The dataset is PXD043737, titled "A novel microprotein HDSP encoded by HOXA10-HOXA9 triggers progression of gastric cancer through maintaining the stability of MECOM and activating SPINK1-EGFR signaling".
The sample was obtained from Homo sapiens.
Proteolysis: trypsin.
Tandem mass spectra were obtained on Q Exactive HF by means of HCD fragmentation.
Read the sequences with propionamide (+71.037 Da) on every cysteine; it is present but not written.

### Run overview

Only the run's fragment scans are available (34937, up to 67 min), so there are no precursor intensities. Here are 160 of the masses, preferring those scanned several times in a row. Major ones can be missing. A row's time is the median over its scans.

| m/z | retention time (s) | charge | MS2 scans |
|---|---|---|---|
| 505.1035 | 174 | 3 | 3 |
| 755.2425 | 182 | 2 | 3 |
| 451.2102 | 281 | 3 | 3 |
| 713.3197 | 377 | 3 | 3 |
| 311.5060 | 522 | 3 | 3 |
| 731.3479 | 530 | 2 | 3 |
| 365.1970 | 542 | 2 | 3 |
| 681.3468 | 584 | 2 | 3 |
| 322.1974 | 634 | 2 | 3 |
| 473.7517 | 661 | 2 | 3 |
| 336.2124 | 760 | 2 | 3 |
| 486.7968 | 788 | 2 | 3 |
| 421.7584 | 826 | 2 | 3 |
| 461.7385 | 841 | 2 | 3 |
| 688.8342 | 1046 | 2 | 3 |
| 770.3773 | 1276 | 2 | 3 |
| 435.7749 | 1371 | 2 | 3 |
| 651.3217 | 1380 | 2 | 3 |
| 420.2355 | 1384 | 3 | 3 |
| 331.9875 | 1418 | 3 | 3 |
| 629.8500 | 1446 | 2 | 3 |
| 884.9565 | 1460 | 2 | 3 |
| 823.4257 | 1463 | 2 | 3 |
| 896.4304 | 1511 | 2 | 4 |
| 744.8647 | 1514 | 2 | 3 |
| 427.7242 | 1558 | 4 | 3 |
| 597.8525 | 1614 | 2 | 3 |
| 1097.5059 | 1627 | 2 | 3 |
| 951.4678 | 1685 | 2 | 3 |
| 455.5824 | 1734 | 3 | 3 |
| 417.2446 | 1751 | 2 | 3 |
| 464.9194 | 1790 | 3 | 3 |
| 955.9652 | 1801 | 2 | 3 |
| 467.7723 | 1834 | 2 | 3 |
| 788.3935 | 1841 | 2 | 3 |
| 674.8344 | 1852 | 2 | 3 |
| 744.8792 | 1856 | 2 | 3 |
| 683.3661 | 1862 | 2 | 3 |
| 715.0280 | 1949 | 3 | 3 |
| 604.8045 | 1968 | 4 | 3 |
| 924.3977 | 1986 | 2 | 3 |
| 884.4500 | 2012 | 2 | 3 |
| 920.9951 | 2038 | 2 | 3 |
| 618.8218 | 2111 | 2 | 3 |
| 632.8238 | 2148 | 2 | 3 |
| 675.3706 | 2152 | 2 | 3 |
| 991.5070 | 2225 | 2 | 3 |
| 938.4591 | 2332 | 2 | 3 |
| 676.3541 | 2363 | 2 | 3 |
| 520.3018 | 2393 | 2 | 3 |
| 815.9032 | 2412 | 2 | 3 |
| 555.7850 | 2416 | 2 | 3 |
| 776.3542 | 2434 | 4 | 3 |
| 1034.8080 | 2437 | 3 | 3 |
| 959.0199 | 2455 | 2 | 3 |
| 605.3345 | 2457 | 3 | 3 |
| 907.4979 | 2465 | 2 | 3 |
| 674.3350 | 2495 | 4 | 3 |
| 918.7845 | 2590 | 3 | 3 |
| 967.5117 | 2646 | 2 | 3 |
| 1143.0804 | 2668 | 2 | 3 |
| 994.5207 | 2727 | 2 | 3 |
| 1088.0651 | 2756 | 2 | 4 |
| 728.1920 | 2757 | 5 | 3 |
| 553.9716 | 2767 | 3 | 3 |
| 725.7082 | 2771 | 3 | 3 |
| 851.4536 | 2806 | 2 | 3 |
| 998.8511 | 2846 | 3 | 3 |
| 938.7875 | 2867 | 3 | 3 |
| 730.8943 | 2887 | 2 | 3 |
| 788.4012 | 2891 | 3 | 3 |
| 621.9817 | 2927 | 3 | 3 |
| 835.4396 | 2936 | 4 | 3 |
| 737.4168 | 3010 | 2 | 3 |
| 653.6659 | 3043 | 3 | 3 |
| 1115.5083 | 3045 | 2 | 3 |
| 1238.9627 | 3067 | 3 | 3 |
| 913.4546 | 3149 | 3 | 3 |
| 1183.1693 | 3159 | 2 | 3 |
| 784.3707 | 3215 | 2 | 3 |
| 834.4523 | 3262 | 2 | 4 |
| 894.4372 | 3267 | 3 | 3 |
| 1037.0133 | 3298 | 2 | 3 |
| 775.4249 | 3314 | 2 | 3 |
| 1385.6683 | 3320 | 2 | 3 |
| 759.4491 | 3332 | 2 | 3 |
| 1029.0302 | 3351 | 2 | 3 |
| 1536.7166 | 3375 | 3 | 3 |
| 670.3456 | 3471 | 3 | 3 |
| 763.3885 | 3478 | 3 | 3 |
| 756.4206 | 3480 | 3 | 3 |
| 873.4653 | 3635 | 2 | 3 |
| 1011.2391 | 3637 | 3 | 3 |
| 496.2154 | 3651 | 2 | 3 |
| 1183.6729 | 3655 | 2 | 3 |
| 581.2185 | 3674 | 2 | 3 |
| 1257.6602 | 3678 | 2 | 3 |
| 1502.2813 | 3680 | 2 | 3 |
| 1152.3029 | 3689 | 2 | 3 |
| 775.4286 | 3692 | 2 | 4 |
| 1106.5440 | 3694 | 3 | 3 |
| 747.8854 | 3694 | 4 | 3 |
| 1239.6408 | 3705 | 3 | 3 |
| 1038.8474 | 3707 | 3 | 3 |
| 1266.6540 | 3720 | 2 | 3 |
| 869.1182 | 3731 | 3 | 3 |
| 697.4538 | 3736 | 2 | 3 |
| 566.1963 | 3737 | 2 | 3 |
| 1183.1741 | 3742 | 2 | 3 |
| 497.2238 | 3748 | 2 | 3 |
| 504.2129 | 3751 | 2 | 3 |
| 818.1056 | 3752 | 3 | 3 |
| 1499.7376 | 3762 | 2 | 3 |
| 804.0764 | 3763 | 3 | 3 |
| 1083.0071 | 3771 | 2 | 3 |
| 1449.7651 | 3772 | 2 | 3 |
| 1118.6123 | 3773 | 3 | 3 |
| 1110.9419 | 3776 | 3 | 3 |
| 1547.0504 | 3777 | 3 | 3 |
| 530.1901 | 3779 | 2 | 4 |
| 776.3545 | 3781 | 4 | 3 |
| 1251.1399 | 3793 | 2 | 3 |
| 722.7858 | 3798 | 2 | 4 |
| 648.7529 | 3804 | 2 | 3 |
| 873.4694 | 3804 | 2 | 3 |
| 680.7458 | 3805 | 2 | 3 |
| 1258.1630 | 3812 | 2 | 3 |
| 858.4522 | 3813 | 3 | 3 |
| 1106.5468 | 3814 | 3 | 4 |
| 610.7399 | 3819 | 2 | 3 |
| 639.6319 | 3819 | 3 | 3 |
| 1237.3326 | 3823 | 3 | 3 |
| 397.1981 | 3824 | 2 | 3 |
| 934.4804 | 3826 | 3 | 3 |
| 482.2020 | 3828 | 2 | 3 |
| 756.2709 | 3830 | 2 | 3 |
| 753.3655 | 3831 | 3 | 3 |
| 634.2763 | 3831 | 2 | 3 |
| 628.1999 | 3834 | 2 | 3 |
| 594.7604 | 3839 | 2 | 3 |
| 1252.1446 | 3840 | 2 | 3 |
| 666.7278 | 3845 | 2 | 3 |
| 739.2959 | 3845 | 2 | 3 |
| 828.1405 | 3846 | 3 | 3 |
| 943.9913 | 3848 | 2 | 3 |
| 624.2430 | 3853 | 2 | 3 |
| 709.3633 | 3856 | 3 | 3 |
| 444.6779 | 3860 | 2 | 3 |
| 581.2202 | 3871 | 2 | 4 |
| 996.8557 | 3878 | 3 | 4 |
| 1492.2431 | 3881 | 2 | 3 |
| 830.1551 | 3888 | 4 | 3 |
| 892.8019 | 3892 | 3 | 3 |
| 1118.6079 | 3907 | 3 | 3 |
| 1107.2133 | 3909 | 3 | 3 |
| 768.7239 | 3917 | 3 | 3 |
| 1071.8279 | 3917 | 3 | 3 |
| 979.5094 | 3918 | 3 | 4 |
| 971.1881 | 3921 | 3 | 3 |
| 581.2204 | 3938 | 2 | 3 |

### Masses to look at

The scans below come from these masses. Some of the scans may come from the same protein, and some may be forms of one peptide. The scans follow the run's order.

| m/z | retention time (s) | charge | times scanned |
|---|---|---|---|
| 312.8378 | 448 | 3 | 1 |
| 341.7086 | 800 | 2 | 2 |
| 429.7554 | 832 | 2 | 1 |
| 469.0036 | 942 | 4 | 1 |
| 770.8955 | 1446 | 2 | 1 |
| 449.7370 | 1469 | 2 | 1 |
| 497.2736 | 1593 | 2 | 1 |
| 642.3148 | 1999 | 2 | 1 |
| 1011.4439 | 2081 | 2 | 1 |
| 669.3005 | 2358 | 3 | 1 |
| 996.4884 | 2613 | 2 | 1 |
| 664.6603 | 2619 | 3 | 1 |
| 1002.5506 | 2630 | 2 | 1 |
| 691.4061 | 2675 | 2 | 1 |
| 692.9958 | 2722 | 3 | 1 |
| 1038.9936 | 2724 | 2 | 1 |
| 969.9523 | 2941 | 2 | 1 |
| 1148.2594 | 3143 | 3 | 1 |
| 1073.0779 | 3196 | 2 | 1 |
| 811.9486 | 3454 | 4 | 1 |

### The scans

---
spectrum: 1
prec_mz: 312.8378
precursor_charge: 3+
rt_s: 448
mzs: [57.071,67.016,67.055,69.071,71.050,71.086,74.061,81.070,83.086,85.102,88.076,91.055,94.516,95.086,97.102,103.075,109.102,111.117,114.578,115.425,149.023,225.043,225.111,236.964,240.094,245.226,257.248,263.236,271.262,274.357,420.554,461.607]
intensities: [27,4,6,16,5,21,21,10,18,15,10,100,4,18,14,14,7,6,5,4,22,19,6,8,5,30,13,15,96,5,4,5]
Explained peaks: no ion series assigned
Candidate: no reliable match

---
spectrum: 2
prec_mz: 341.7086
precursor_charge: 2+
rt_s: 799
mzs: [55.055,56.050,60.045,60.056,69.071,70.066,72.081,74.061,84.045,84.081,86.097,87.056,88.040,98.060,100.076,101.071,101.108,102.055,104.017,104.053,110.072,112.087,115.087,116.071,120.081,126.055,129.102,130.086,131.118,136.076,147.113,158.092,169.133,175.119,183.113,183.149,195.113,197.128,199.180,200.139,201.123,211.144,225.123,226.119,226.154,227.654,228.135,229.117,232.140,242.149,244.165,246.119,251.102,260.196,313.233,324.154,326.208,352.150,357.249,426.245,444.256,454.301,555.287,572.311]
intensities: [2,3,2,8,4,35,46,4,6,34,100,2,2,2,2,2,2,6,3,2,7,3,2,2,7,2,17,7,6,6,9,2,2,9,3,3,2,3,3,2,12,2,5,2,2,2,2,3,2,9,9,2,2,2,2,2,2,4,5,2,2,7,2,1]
Explained peaks: no ion series assigned
Candidate: unassigned

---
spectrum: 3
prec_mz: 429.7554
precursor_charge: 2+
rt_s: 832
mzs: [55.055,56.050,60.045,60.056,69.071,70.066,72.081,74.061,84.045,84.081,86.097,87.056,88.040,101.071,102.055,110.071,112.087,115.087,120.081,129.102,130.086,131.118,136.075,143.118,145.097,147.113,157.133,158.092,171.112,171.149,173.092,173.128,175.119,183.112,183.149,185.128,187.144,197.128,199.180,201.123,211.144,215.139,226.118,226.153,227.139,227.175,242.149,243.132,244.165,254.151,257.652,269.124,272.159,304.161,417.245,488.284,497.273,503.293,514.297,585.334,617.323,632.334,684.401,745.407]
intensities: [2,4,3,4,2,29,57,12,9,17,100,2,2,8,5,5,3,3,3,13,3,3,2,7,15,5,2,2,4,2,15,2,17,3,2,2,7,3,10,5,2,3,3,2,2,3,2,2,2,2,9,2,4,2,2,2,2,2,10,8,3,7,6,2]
Explained peaks: 86.097 = immonium L/I, 175.119 = y1, 199.180 = a2, 84.045 = immonium E-H2O, 101.071 = immonium Q, 632.334 = y5, 102.055 = immonium E, 112.087 = immonium R-NH3, 60.045 = immonium S, 227.175 = b2, 158.092 = y1-NH3, 417.245 = y3, 304.161 = y2
Candidate: LLSQLER (uncertain, 55%)

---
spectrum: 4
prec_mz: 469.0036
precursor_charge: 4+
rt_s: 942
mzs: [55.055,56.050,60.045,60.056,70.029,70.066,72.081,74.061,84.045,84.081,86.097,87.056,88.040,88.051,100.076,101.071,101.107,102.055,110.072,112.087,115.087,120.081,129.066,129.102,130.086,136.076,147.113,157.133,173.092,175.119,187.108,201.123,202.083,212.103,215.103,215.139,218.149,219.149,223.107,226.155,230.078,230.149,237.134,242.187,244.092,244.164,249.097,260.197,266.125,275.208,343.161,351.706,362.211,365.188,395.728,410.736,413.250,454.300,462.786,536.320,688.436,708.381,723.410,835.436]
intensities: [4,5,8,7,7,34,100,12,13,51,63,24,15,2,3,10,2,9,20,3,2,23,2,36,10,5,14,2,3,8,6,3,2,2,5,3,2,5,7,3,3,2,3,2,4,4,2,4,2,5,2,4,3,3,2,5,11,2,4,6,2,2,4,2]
Explained peaks: 72.081 = immonium V, 86.097 = immonium L/I, 84.081 = immonium K-NH3, 129.102 = y1-H2O, 87.056 = a1, 120.081 = immonium F, 110.072 = immonium H, 88.040 = immonium D, 147.113 = y1, 84.045 = immonium E-H2O, 74.061 = y1++, 413.250 = y7++, 101.071 = immonium Q, 130.086 = y1-NH3, 102.055 = immonium E, 536.320 = y9++, 187.108 = internal DV-CO, 215.103 = internal DV, 275.208 = y2, 462.786 = y8++, 237.134 = internal VH, 173.092 = internal TA, 230.078 = b2, 202.083 = a2, 266.125 = internal HQ, 242.187 = internal IK, 101.107 = immonium K, 688.436 = y6, 230.149 = y6+++
Candidate: NDTKEDVFVHQTAIKK (probable, 90%)
Protein: Y-box-binding protein 1 (YBX1, P67809) (or a close relative)

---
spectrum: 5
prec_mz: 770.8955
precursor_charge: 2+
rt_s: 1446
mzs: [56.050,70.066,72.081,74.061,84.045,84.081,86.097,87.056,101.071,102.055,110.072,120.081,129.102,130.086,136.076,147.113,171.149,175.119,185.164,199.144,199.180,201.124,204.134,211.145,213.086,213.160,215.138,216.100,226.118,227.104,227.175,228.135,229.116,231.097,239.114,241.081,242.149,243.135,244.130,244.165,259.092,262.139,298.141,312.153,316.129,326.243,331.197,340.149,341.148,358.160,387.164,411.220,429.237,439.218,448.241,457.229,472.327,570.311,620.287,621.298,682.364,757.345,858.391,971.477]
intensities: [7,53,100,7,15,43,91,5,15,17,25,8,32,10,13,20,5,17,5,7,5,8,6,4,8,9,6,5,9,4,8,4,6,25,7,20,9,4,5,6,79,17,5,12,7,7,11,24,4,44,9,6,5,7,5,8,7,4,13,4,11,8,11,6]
Explained peaks: 72.081 = immonium V, 86.097 = immonium L/I, 259.092 = b2, 358.160 = b3, 84.081 = immonium K-NH3, 129.102 = y1-H2O, 110.072 = immonium H, 231.097 = a2, 340.149 = b3-H2O, 241.081 = b2-H2O, 147.113 = y1, 262.139 = y2, 102.055 = a1, 84.045 = immonium E-H2O, 620.287 = y6, 858.391 = y8, 130.086 = y1-NH3, 213.160 = internal VL, 757.345 = y7, 227.175 = internal LL, 457.229 = b4, 201.124 = internal EV-CO, 199.144 = internal VV, 439.218 = b4-H2O, 74.061 = immonium T, 239.114 = internal TH, 326.243 = internal VLL, 215.138 = internal LT, 971.477 = y9, 229.116 = internal EV, 185.164 = internal VL-CO, 448.241 = y4, 199.180 = internal LL-CO, 244.130 = y2-H2O, 171.149 = internal VV-CO, 570.311 = b5
Candidate: EEVVLLTHGDSVDK (secure, 99%)
Protein: GMP synthase [glutamine-hydrolyzing] (GMPS, P49915)

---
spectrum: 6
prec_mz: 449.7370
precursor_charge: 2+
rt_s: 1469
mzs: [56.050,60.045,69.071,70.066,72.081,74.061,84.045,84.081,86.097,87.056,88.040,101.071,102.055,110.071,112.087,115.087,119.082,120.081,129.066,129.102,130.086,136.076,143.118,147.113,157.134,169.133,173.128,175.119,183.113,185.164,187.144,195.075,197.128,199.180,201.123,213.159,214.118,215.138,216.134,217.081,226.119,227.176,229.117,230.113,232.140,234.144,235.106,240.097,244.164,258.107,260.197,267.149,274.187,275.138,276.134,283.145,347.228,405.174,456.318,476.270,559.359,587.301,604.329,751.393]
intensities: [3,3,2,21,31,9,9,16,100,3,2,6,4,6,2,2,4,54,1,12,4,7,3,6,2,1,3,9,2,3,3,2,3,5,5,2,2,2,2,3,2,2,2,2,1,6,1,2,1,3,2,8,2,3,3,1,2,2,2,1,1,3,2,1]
Explained peaks: 86.097 = immonium L/I, 120.081 = immonium F, 84.081 = immonium K-NH3, 129.102 = y1-H2O, 84.045 = immonium E-H2O, 267.149 = a2, 147.113 = y1, 101.071 = immonium Q, 234.144 = y2, 201.123 = internal LS, 130.086 = y1-NH3, 102.055 = immonium E, 60.045 = immonium S, 258.107 = internal QE, 173.128 = internal LS-CO, 276.134 = internal FQ, 587.301 = y5-NH3, 230.113 = internal QE-CO, 347.228 = y3, 216.134 = y2-H2O, 240.097 = internal QE-H2O, 183.113 = internal LS-H2O, 405.174 = internal FQE, 604.329 = y5, 476.270 = y4, 751.393 = y6
Candidate: FFQELSK (secure, 99%)
Protein: N-terminal kinase-like protein (SCYL1, Q96KG9)

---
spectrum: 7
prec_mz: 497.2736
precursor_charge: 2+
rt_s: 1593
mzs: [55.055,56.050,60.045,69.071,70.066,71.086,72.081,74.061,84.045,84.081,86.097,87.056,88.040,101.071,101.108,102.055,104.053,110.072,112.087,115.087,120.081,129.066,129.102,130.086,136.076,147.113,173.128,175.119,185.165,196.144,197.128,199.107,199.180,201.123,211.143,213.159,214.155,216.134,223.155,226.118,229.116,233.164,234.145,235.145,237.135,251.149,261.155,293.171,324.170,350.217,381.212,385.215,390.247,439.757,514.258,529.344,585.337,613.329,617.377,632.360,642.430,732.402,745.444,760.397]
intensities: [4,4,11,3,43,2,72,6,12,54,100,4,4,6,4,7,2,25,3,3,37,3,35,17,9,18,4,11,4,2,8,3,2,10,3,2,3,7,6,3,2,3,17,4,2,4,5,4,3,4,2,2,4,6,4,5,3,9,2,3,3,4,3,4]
Explained peaks: 86.097 = immonium L/I, 72.081 = immonium V, 84.081 = immonium K-NH3, 120.081 = immonium F, 129.102 = y1-H2O, 147.113 = y1, 234.145 = y2, 130.086 = y1-NH3, 84.045 = immonium E-H2O, 60.045 = immonium S, 201.123 = a2, 613.329 = b5, 102.055 = immonium E, 216.134 = y2-H2O, 439.757 = y7++, 760.397 = b6, 88.040 = a1, 514.258 = b4, 732.402 = a6, 101.108 = immonium K, 585.337 = a5, 112.087 = immonium R-NH3, 385.215 = b3, 381.212 = y3, 229.116 = b2
Candidate: DLREVFSK (secure, 99%)
Protein: Transformer-2 protein homolog beta (TRA2B, P62995)

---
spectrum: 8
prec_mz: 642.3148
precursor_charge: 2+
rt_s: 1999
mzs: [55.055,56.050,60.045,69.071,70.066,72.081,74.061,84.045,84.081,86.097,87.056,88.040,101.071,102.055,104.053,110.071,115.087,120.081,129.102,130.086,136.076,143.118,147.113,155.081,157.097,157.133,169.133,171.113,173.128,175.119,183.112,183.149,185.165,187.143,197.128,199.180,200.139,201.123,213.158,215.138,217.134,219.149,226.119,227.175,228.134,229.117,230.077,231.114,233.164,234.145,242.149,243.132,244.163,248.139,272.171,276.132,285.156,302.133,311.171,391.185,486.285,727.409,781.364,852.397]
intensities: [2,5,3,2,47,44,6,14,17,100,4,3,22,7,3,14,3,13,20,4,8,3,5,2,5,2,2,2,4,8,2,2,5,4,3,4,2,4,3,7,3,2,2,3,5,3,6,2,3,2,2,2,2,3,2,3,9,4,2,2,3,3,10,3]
Explained peaks: 70.066 = immonium P, 72.081 = immonium V, 101.071 = immonium Q, 129.102 = a2, 84.045 = immonium Q-NH3, 120.081 = immonium F, 781.364 = y6, 285.156 = b3, 175.119 = y1, 74.061 = immonium T, 157.097 = b2, 60.045 = immonium S, 852.397 = y7, 391.185 = y6++
Candidate: GVQFAPFSTCR (probable, 90%)
Protein: Alkyldihydroxyacetonephosphate synthase, peroxisomal (AGPS, O00116)

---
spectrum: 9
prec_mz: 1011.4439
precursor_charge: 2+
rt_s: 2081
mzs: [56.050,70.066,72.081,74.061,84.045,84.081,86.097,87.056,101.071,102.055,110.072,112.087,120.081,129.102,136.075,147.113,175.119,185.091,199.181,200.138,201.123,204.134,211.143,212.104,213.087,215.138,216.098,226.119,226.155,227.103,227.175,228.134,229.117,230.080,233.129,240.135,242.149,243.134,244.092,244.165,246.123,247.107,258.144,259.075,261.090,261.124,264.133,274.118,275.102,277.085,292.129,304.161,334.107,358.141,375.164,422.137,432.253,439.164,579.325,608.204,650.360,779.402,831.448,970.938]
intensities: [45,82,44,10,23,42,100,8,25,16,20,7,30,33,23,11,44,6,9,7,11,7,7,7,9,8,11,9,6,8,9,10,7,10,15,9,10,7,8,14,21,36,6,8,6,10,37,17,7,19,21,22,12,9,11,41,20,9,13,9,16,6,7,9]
Explained peaks: 86.097 = immonium L/I, 175.119 = y1, 84.081 = immonium K-NH3, 422.137 = b3-NH3, 264.133 = a2, 120.081 = immonium F, 101.071 = a1, 84.045 = immonium E-H2O, 136.075 = immonium Y, 304.161 = y2, 292.129 = b2, 432.253 = y3, 274.118 = b2-H2O, 102.055 = immonium E, 650.360 = y5, 579.325 = y4, 334.107 = internal M(ox)EG, 375.164 = b3-CH4SO, 439.164 = b3, 608.204 = b5-NH3, 87.056 = immonium N, 275.102 = b2-NH3, 112.087 = immonium R-NH3, 779.402 = y6
Candidate: QYM(ox)EGFNDELEAFKER (secure, 99%)
Protein: Hsp90 co-chaperone Cdc37 (CDC37, Q16543)

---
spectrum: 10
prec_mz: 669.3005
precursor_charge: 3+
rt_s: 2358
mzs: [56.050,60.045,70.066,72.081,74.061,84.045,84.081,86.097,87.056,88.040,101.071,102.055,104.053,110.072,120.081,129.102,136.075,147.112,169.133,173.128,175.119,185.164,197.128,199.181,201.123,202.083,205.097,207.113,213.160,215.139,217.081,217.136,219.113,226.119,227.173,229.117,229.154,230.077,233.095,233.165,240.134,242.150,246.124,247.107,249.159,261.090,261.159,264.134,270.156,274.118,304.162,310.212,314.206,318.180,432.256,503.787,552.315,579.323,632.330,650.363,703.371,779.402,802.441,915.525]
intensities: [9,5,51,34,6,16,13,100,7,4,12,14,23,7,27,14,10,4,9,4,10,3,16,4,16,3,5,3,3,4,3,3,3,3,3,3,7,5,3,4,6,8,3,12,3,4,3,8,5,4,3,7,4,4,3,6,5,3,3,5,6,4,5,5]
Relative to scan 9, this peptide measures about 15.99 Da lighter. Shared peaks include that scan's y1, y2, y3, y4, y5 and y6.
Explained peaks: 86.097 = immonium L/I, 120.081 = immonium F, 104.053 = immonium M, 84.045 = immonium E-H2O, 102.055 = immonium E, 84.081 = immonium K-NH3, 101.071 = a1, 136.075 = immonium Y, 175.119 = y1, 264.134 = a2, 87.056 = immonium N, 650.363 = y5, 779.402 = y6, 88.040 = immonium D, 274.118 = b2-H2O, 579.323 = y4, 304.162 = y2, 432.256 = y3
Candidate: QYMEGFNDELEAFKER (probable, 90%)
Protein: Hsp90 co-chaperone Cdc37 (CDC37, Q16543)

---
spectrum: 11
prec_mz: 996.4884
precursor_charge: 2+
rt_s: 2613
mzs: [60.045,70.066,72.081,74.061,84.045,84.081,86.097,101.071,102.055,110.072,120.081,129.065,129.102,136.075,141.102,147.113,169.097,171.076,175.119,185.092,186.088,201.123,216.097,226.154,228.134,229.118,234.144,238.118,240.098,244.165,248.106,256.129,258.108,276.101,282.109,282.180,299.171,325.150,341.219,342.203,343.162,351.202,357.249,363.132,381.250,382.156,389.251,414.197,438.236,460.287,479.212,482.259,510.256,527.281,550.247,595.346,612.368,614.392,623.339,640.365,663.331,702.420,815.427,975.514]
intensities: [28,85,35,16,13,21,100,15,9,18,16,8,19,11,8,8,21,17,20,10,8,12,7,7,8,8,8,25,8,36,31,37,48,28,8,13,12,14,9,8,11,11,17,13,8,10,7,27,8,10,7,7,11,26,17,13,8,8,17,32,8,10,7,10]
Explained peaks: 86.097 = immonium L/I, 70.066 = immonium P, 256.129 = internal SPA, 248.106 = a2, 60.045 = immonium S, 276.101 = b2, 238.118 = internal SPA-H2O, 175.119 = y1, 74.061 = a1, 101.071 = immonium Q, 363.132 = b3, 84.045 = immonium E-H2O, 343.162 = internal SPAS, 702.420 = y6, 975.514 = y9, 460.287 = y4, 102.055 = immonium E, 389.251 = y3, 815.427 = y16++
Candidate: TCSPASLSQASADLEATLR (probable, 90%)
Protein: E3 ubiquitin/ISG15 ligase TRIM25 (TRIM25, Q14258)

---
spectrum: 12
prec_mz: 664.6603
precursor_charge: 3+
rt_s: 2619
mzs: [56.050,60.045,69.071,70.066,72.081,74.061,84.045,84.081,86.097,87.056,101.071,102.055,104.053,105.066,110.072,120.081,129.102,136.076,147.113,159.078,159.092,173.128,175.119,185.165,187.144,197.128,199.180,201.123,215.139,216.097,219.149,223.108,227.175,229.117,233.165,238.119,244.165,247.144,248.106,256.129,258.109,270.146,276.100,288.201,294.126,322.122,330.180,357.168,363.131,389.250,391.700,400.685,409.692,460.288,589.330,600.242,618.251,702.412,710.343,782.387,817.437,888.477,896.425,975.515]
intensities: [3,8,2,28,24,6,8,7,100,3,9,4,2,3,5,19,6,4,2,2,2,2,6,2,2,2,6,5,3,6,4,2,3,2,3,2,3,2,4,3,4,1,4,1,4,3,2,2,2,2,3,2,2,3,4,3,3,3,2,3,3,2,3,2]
The same neutral mass as scan 11, at another charge and at about the same time. Shared peaks include that scan's b2, b3, y1, y3, y4, y6 and y9.
Explained peaks: 86.097 = immonium L/I, 70.066 = immonium P, 101.071 = immonium Q, 84.045 = immonium E-H2O, 60.045 = immonium S, 175.119 = y1, 216.097 = internal SQ, 74.061 = a1, 201.123 = internal SL, 248.106 = a2, 276.100 = b2, 102.055 = immonium E, 589.330 = y5, 702.412 = y6, 215.139 = internal TL, 817.437 = y7, 600.242 = b6-H2O, 256.129 = internal SPA, 460.288 = y4, 618.251 = b6, 363.131 = b3, 975.515 = y9, 173.128 = internal SL-CO, 238.119 = internal SPA-H2O, 229.117 = internal DL, 197.128 = internal TL-H2O, 159.078 = internal AS, 187.144 = internal TL-CO, 888.477 = y8, 389.250 = y3, 288.201 = y2
Candidate: TCSPASLSQASADLEATLR (secure, 99%)
Protein: E3 ubiquitin/ISG15 ligase TRIM25 (TRIM25, Q14258)

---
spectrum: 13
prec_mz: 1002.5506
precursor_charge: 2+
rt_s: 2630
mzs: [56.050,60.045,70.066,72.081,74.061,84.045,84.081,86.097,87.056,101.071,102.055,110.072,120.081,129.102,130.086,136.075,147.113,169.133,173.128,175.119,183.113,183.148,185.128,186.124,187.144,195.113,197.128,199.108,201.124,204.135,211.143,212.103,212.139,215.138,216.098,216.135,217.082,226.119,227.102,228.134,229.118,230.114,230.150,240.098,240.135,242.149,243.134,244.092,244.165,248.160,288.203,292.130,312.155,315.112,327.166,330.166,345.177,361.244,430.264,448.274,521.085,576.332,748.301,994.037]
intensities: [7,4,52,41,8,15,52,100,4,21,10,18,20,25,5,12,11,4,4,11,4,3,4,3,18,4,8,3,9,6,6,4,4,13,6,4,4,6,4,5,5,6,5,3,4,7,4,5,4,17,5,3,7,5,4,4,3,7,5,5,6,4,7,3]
Explained peaks: 86.097 = immonium L/I, 84.081 = immonium K-NH3, 129.102 = y1-H2O, 101.071 = immonium Q, 248.160 = y2, 84.045 = immonium E-H2O, 147.113 = y1, 102.055 = immonium E, 74.061 = immonium T, 312.155 = internal SEI-H2O, 361.244 = y3, 130.086 = y1-NH3, 430.264 = y4-H2O, 448.274 = y4, 230.150 = y2-H2O, 327.166 = b3-H2O, 60.045 = immonium S, 216.135 = b2, 576.332 = y5, 330.166 = internal SEI, 345.177 = b3, 199.108 = b2-NH3, 994.037 = precursor-NH3++
Candidate: KSEIQTLKEEIEQSLTK (probable, 90%)
Protein: E3 ubiquitin/ISG15 ligase TRIM25 (TRIM25, Q14258)

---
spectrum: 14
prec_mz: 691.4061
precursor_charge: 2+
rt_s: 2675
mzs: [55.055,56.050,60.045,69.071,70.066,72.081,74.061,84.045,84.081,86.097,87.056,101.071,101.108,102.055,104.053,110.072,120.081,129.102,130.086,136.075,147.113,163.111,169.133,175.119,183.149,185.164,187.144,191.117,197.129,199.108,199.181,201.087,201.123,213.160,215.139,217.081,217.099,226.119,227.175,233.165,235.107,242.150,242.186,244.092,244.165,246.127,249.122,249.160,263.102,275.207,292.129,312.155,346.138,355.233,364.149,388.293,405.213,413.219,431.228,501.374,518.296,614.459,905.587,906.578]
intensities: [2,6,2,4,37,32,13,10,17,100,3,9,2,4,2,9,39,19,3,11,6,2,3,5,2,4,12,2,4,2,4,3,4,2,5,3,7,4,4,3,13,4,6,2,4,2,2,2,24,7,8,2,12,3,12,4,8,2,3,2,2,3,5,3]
Explained peaks: 86.097 = immonium L/I, 120.081 = immonium F, 263.102 = b2, 129.102 = y1-H2O, 84.081 = immonium K-NH3, 74.061 = immonium T, 235.107 = a2, 364.149 = b3, 346.138 = b3-H2O, 187.144 = internal TI-CO, 136.075 = immonium Y, 84.045 = immonium Q-NH3, 101.071 = immonium Q, 292.129 = internal YQ, 405.213 = internal IYQ, 275.207 = y2, 147.113 = y1, 242.186 = internal LK, 215.139 = internal TI, 905.587 = y7, 227.175 = internal IL, 242.150 = internal QI, 197.129 = internal TI-H2O, 388.293 = y3, 199.181 = internal IL-CO, 130.086 = y1-NH3, 614.459 = y5, 217.081 = internal DT, 355.233 = internal QIL, 518.296 = internal IYQI, 101.108 = immonium K, 501.374 = y4
Candidate: FDTIYQILLKK (secure, 99%)
Protein: E3 ubiquitin/ISG15 ligase TRIM25 (TRIM25, Q14258)

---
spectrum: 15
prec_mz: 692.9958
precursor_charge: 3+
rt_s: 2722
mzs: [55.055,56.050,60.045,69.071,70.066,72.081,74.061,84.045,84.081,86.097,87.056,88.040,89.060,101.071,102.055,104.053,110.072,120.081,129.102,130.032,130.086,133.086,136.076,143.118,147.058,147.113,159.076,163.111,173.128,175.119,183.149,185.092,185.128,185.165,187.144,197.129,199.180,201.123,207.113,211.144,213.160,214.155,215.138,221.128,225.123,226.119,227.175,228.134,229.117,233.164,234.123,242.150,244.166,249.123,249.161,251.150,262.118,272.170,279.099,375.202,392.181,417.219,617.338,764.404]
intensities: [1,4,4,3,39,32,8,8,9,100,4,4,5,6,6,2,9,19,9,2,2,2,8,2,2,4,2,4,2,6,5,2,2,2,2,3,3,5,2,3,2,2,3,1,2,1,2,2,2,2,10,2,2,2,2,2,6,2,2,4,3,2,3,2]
Explained peaks: 86.097 = immonium L/I, 72.081 = immonium V, 120.081 = immonium F, 234.123 = a2, 74.061 = immonium T, 84.045 = immonium Q-NH3, 136.076 = immonium Y, 175.119 = y1, 101.071 = immonium Q, 262.118 = b2, 201.123 = internal TV, 375.202 = b3, 60.045 = immonium S, 87.056 = a1, 88.040 = immonium D, 617.338 = y5, 392.181 = internal LYD, 159.076 = internal GT, 229.117 = internal DI, 417.219 = y3, 173.128 = internal TV-CO, 242.150 = internal IAG, 228.134 = internal VQ, 185.128 = internal IA, 764.404 = y6, 249.123 = internal TF, 279.099 = internal YD, 221.128 = internal TF-CO
Candidate: NFLYDIAGCSGTFTVQNR (probable, 90%)
Protein: GMP synthase [glutamine-hydrolyzing] (GMPS, P49915)

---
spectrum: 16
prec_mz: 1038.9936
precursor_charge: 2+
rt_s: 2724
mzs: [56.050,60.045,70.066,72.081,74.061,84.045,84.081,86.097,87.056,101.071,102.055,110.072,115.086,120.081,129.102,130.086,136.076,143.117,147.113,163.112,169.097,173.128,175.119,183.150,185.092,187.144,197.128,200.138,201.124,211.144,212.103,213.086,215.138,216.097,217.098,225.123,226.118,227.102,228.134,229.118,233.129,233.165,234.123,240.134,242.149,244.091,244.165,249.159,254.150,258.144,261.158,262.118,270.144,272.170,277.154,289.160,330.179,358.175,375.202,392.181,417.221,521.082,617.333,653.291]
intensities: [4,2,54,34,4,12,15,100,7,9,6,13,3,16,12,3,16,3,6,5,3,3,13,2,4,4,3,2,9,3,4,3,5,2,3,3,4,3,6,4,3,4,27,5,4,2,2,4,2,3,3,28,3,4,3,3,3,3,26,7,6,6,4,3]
Same neutral mass as scan 15, at another charge and at about the same time. Shared peaks include that scan's b2, b3, y1, y3 and y5.
Explained peaks: 86.097 = immonium L/I, 72.081 = immonium V, 262.118 = b2, 234.123 = a2, 375.202 = b3, 136.076 = immonium Y, 120.081 = immonium F, 175.119 = y1, 84.045 = immonium Q-NH3, 201.124 = internal TV, 101.071 = immonium Q, 392.181 = internal LYD, 87.056 = a1, 417.221 = y3, 228.134 = internal VQ, 74.061 = immonium T, 233.165 = internal FL-CO, 617.333 = y5, 229.118 = internal DI, 242.149 = internal IAG, 249.159 = internal LY-CO, 358.175 = b3-NH3, 173.128 = internal TV-CO, 653.291 = b5, 277.154 = internal LY, 289.160 = y2, 261.158 = internal FL, 200.138 = internal VQ-CO, 60.045 = immonium S
Candidate: NFLYDIAGCSGTFTVQNR (probable, 90%)
Protein: GMP synthase [glutamine-hydrolyzing] (GMPS, P49915)

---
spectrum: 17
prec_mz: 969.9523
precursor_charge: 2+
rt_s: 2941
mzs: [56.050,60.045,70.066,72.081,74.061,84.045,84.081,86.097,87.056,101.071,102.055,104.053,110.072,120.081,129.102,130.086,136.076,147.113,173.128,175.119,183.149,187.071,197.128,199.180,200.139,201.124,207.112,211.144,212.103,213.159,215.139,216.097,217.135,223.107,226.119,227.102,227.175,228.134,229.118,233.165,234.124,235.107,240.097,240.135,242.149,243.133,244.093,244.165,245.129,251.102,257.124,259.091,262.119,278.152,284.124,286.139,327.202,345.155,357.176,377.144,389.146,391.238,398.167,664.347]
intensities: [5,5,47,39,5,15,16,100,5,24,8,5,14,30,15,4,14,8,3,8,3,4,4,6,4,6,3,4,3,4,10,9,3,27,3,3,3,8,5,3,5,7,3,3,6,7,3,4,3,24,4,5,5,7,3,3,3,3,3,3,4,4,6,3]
Explained peaks: 86.097 = immonium L/I, 72.081 = immonium V, 120.081 = immonium F, 223.107 = a2, 101.071 = immonium Q, 251.102 = b2, 84.081 = immonium K-NH3, 129.102 = y1-H2O, 84.045 = immonium E-H2O, 136.076 = immonium Y, 216.097 = internal SQ, 147.113 = y1, 102.055 = immonium E, 235.107 = internal FS, 278.152 = y2, 201.124 = internal EV-CO, 398.167 = b3, 104.053 = immonium M, 229.118 = internal EV, 60.045 = a1, 391.238 = y3, 389.146 = internal VDC, 130.086 = y1-NH3, 187.071 = internal GE, 213.159 = internal VI, 207.112 = internal FS-CO, 664.347 = y5, 286.139 = internal GEV, 217.135 = internal IM-CO, 245.129 = internal IM
Candidate: SYFSQYGEVVDCVIMK (probable, 90%)
Protein: DAZ-associated protein 1 (DAZAP1, Q96EP5)

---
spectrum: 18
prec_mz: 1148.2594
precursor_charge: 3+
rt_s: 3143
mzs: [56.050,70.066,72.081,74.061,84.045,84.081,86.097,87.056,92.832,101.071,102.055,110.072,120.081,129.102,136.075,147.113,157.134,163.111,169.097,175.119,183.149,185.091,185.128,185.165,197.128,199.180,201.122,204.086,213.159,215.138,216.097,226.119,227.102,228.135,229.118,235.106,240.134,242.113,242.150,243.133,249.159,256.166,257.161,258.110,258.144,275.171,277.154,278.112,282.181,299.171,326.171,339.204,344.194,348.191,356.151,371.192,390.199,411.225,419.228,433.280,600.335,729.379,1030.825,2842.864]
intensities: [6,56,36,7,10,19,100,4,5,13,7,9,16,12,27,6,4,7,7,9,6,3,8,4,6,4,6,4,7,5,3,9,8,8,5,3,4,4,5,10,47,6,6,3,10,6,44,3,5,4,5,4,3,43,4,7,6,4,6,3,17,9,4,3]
Explained peaks: 86.097 = immonium L/I, 70.066 = immonium P, 249.159 = a2, 277.154 = b2, 348.191 = b3, 72.081 = immonium V, 136.075 = immonium Y, 84.081 = immonium K-NH3, 600.335 = y5, 101.071 = immonium Q, 129.102 = y1-H2O, 258.144 = y2-NH3, 84.045 = immonium E-H2O, 243.133 = internal LE, 729.379 = y6, 227.102 = internal PE, 185.128 = internal IA, 102.055 = immonium E, 169.097 = internal PA, 74.061 = y1++, 275.171 = y2, 147.113 = y1, 201.122 = internal TV, 390.199 = y3, 256.166 = internal AIA, 257.161 = y2-H2O, 326.171 = internal VEP, 229.118 = internal VE, 282.181 = internal PAL, 215.138 = internal LE-CO, 157.134 = internal IA-CO, 411.225 = internal EPAL
Candidate: YIAIASTTVETTDPEKEVEPALELLEPIDQK (uncertain, 60%)
Protein: Rab GDP dissociation inhibitor alpha (GDI1, P31150), if the peptide is right

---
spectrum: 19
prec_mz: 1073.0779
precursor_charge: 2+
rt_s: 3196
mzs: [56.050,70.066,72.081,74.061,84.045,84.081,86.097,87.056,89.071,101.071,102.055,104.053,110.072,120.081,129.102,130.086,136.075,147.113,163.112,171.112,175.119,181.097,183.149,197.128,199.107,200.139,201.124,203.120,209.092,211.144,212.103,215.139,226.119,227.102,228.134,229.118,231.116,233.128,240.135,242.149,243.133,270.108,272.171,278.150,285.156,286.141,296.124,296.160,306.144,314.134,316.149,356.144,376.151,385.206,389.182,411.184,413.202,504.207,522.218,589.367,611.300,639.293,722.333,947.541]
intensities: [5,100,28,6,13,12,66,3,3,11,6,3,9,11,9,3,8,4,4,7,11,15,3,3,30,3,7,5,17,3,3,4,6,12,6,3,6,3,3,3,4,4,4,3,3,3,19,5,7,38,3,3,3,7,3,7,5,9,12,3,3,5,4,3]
Explained peaks: 70.066 = immonium P, 86.097 = immonium L/I, 314.134 = internal PTD, 199.107 = a2, 72.081 = immonium V, 296.124 = internal PTD-H2O, 209.092 = b2-H2O, 84.045 = immonium E-H2O, 522.218 = b5-H2O, 227.102 = b2, 175.119 = y1, 120.081 = immonium F, 201.124 = internal VT, 306.144 = b3-H2O, 411.184 = internal PPTD, 74.061 = immonium T, 102.055 = a1, 413.202 = internal PTDV, 639.293 = b6, 296.160 = a3, 215.139 = internal LT, 722.333 = b7-H2O, 197.128 = internal LT-H2O, 611.300 = a6, 316.149 = internal TDV, 947.541 = y9, 589.367 = y5
Candidate: EPPTDVTPTFLTTGVLSTLR (probable, 90%)
Protein: GMP synthase [glutamine-hydrolyzing] (GMPS, P49915)

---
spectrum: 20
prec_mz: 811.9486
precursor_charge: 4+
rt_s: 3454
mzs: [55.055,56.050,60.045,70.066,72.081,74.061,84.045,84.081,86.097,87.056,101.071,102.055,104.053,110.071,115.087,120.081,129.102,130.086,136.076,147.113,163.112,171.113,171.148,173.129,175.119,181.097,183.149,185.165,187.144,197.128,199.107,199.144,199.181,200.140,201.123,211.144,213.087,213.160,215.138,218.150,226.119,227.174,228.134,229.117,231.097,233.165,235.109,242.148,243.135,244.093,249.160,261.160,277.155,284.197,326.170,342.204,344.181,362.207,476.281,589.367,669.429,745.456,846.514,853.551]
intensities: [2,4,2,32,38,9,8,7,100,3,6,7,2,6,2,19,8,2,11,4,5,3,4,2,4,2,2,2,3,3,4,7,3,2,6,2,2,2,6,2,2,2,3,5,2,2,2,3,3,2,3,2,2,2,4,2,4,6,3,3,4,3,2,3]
Explained peaks: 86.097 = immonium L/I, 72.081 = immonium V, 70.066 = immonium P, 120.081 = immonium F, 136.076 = immonium Y, 74.061 = immonium T, 84.045 = immonium E-H2O, 199.144 = b2, 102.055 = immonium E, 84.081 = immonium K-NH3, 215.138 = internal LT, 201.123 = internal VT, 362.207 = b3, 171.148 = a2, 175.119 = y1, 199.107 = internal PT, 745.456 = y7, 197.128 = internal PV, 187.144 = internal LT-CO, 589.367 = y5, 476.281 = y4, 249.160 = internal YI-CO, 171.113 = internal PT-CO, 233.165 = internal IF-CO, 181.097 = internal PT-H2O, 261.160 = internal IF, 277.155 = internal YI, 213.160 = internal VL, 173.129 = internal VT-CO, 60.045 = immonium S, 185.165 = internal VL-CO
Candidate: VVYIFGPPVKEPPTDVTPTFLTTGVLSTLR (uncertain, 60%)
Protein: GMP synthase [glutamine-hydrolyzing] (GMPS, P49915), if the peptide is right

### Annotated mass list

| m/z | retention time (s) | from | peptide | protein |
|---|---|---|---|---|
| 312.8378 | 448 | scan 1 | unassigned | - |
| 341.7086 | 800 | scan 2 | unassigned | - |
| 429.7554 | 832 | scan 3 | LLSQLER (uncertain) | - |
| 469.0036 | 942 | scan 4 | NDTKEDVFVHQTAIKK | YBX1 (or a close relative) |
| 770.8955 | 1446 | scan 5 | EEVVLLTHGDSVDK | GMPS |
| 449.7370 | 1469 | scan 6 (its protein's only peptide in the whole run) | FFQELSK | SCYL1 (rests on one peptide) |
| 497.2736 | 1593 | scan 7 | DLREVFSK | TRA2B |
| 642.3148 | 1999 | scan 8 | GVQFAPFSTCR | AGPS |
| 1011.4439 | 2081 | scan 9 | QYM(ox)EGFNDELEAFKER | CDC37 |
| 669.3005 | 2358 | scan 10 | QYMEGFNDELEAFKER | CDC37 |
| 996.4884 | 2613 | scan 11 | TCSPASLSQASADLEATLR | TRIM25 |
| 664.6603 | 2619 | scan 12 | TCSPASLSQASADLEATLR | TRIM25 |
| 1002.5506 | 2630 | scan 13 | KSEIQTLKEEIEQSLTK | TRIM25 |
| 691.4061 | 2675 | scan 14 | FDTIYQILLKK | TRIM25 |
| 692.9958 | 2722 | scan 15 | NFLYDIAGCSGTFTVQNR | GMPS |
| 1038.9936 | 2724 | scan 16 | NFLYDIAGCSGTFTVQNR | GMPS |
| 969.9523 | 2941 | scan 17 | SYFSQYGEVVDCVIMK | DAZAP1 |
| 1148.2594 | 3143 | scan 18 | YIAIASTTVETTDPEKEVEPALELLEPIDQK (uncertain) | GDI1, if the peptide is right |
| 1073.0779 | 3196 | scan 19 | EPPTDVTPTFLTTGVLSTLR | GMPS |
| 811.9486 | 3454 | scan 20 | VVYIFGPPVKEPPTDVTPTFLTTGVLSTLR (uncertain) | GMPS, if the peptide is right |

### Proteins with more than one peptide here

- Scans 5, 15, 16 and 19: 3 peptides of GMP synthase [glutamine-hydrolyzing] (GMPS, P49915). These scans cover residues 146-159, 205-222 and 570-589 of its 693 residues. Scan 20 may belong here too.
- Scans 11, 12, 13 and 14: 3 peptides of E3 ubiquitin/ISG15 ligase TRIM25 (TRIM25, Q14258). These scans cover residues 185-203 and 274-301 of its 630 residues.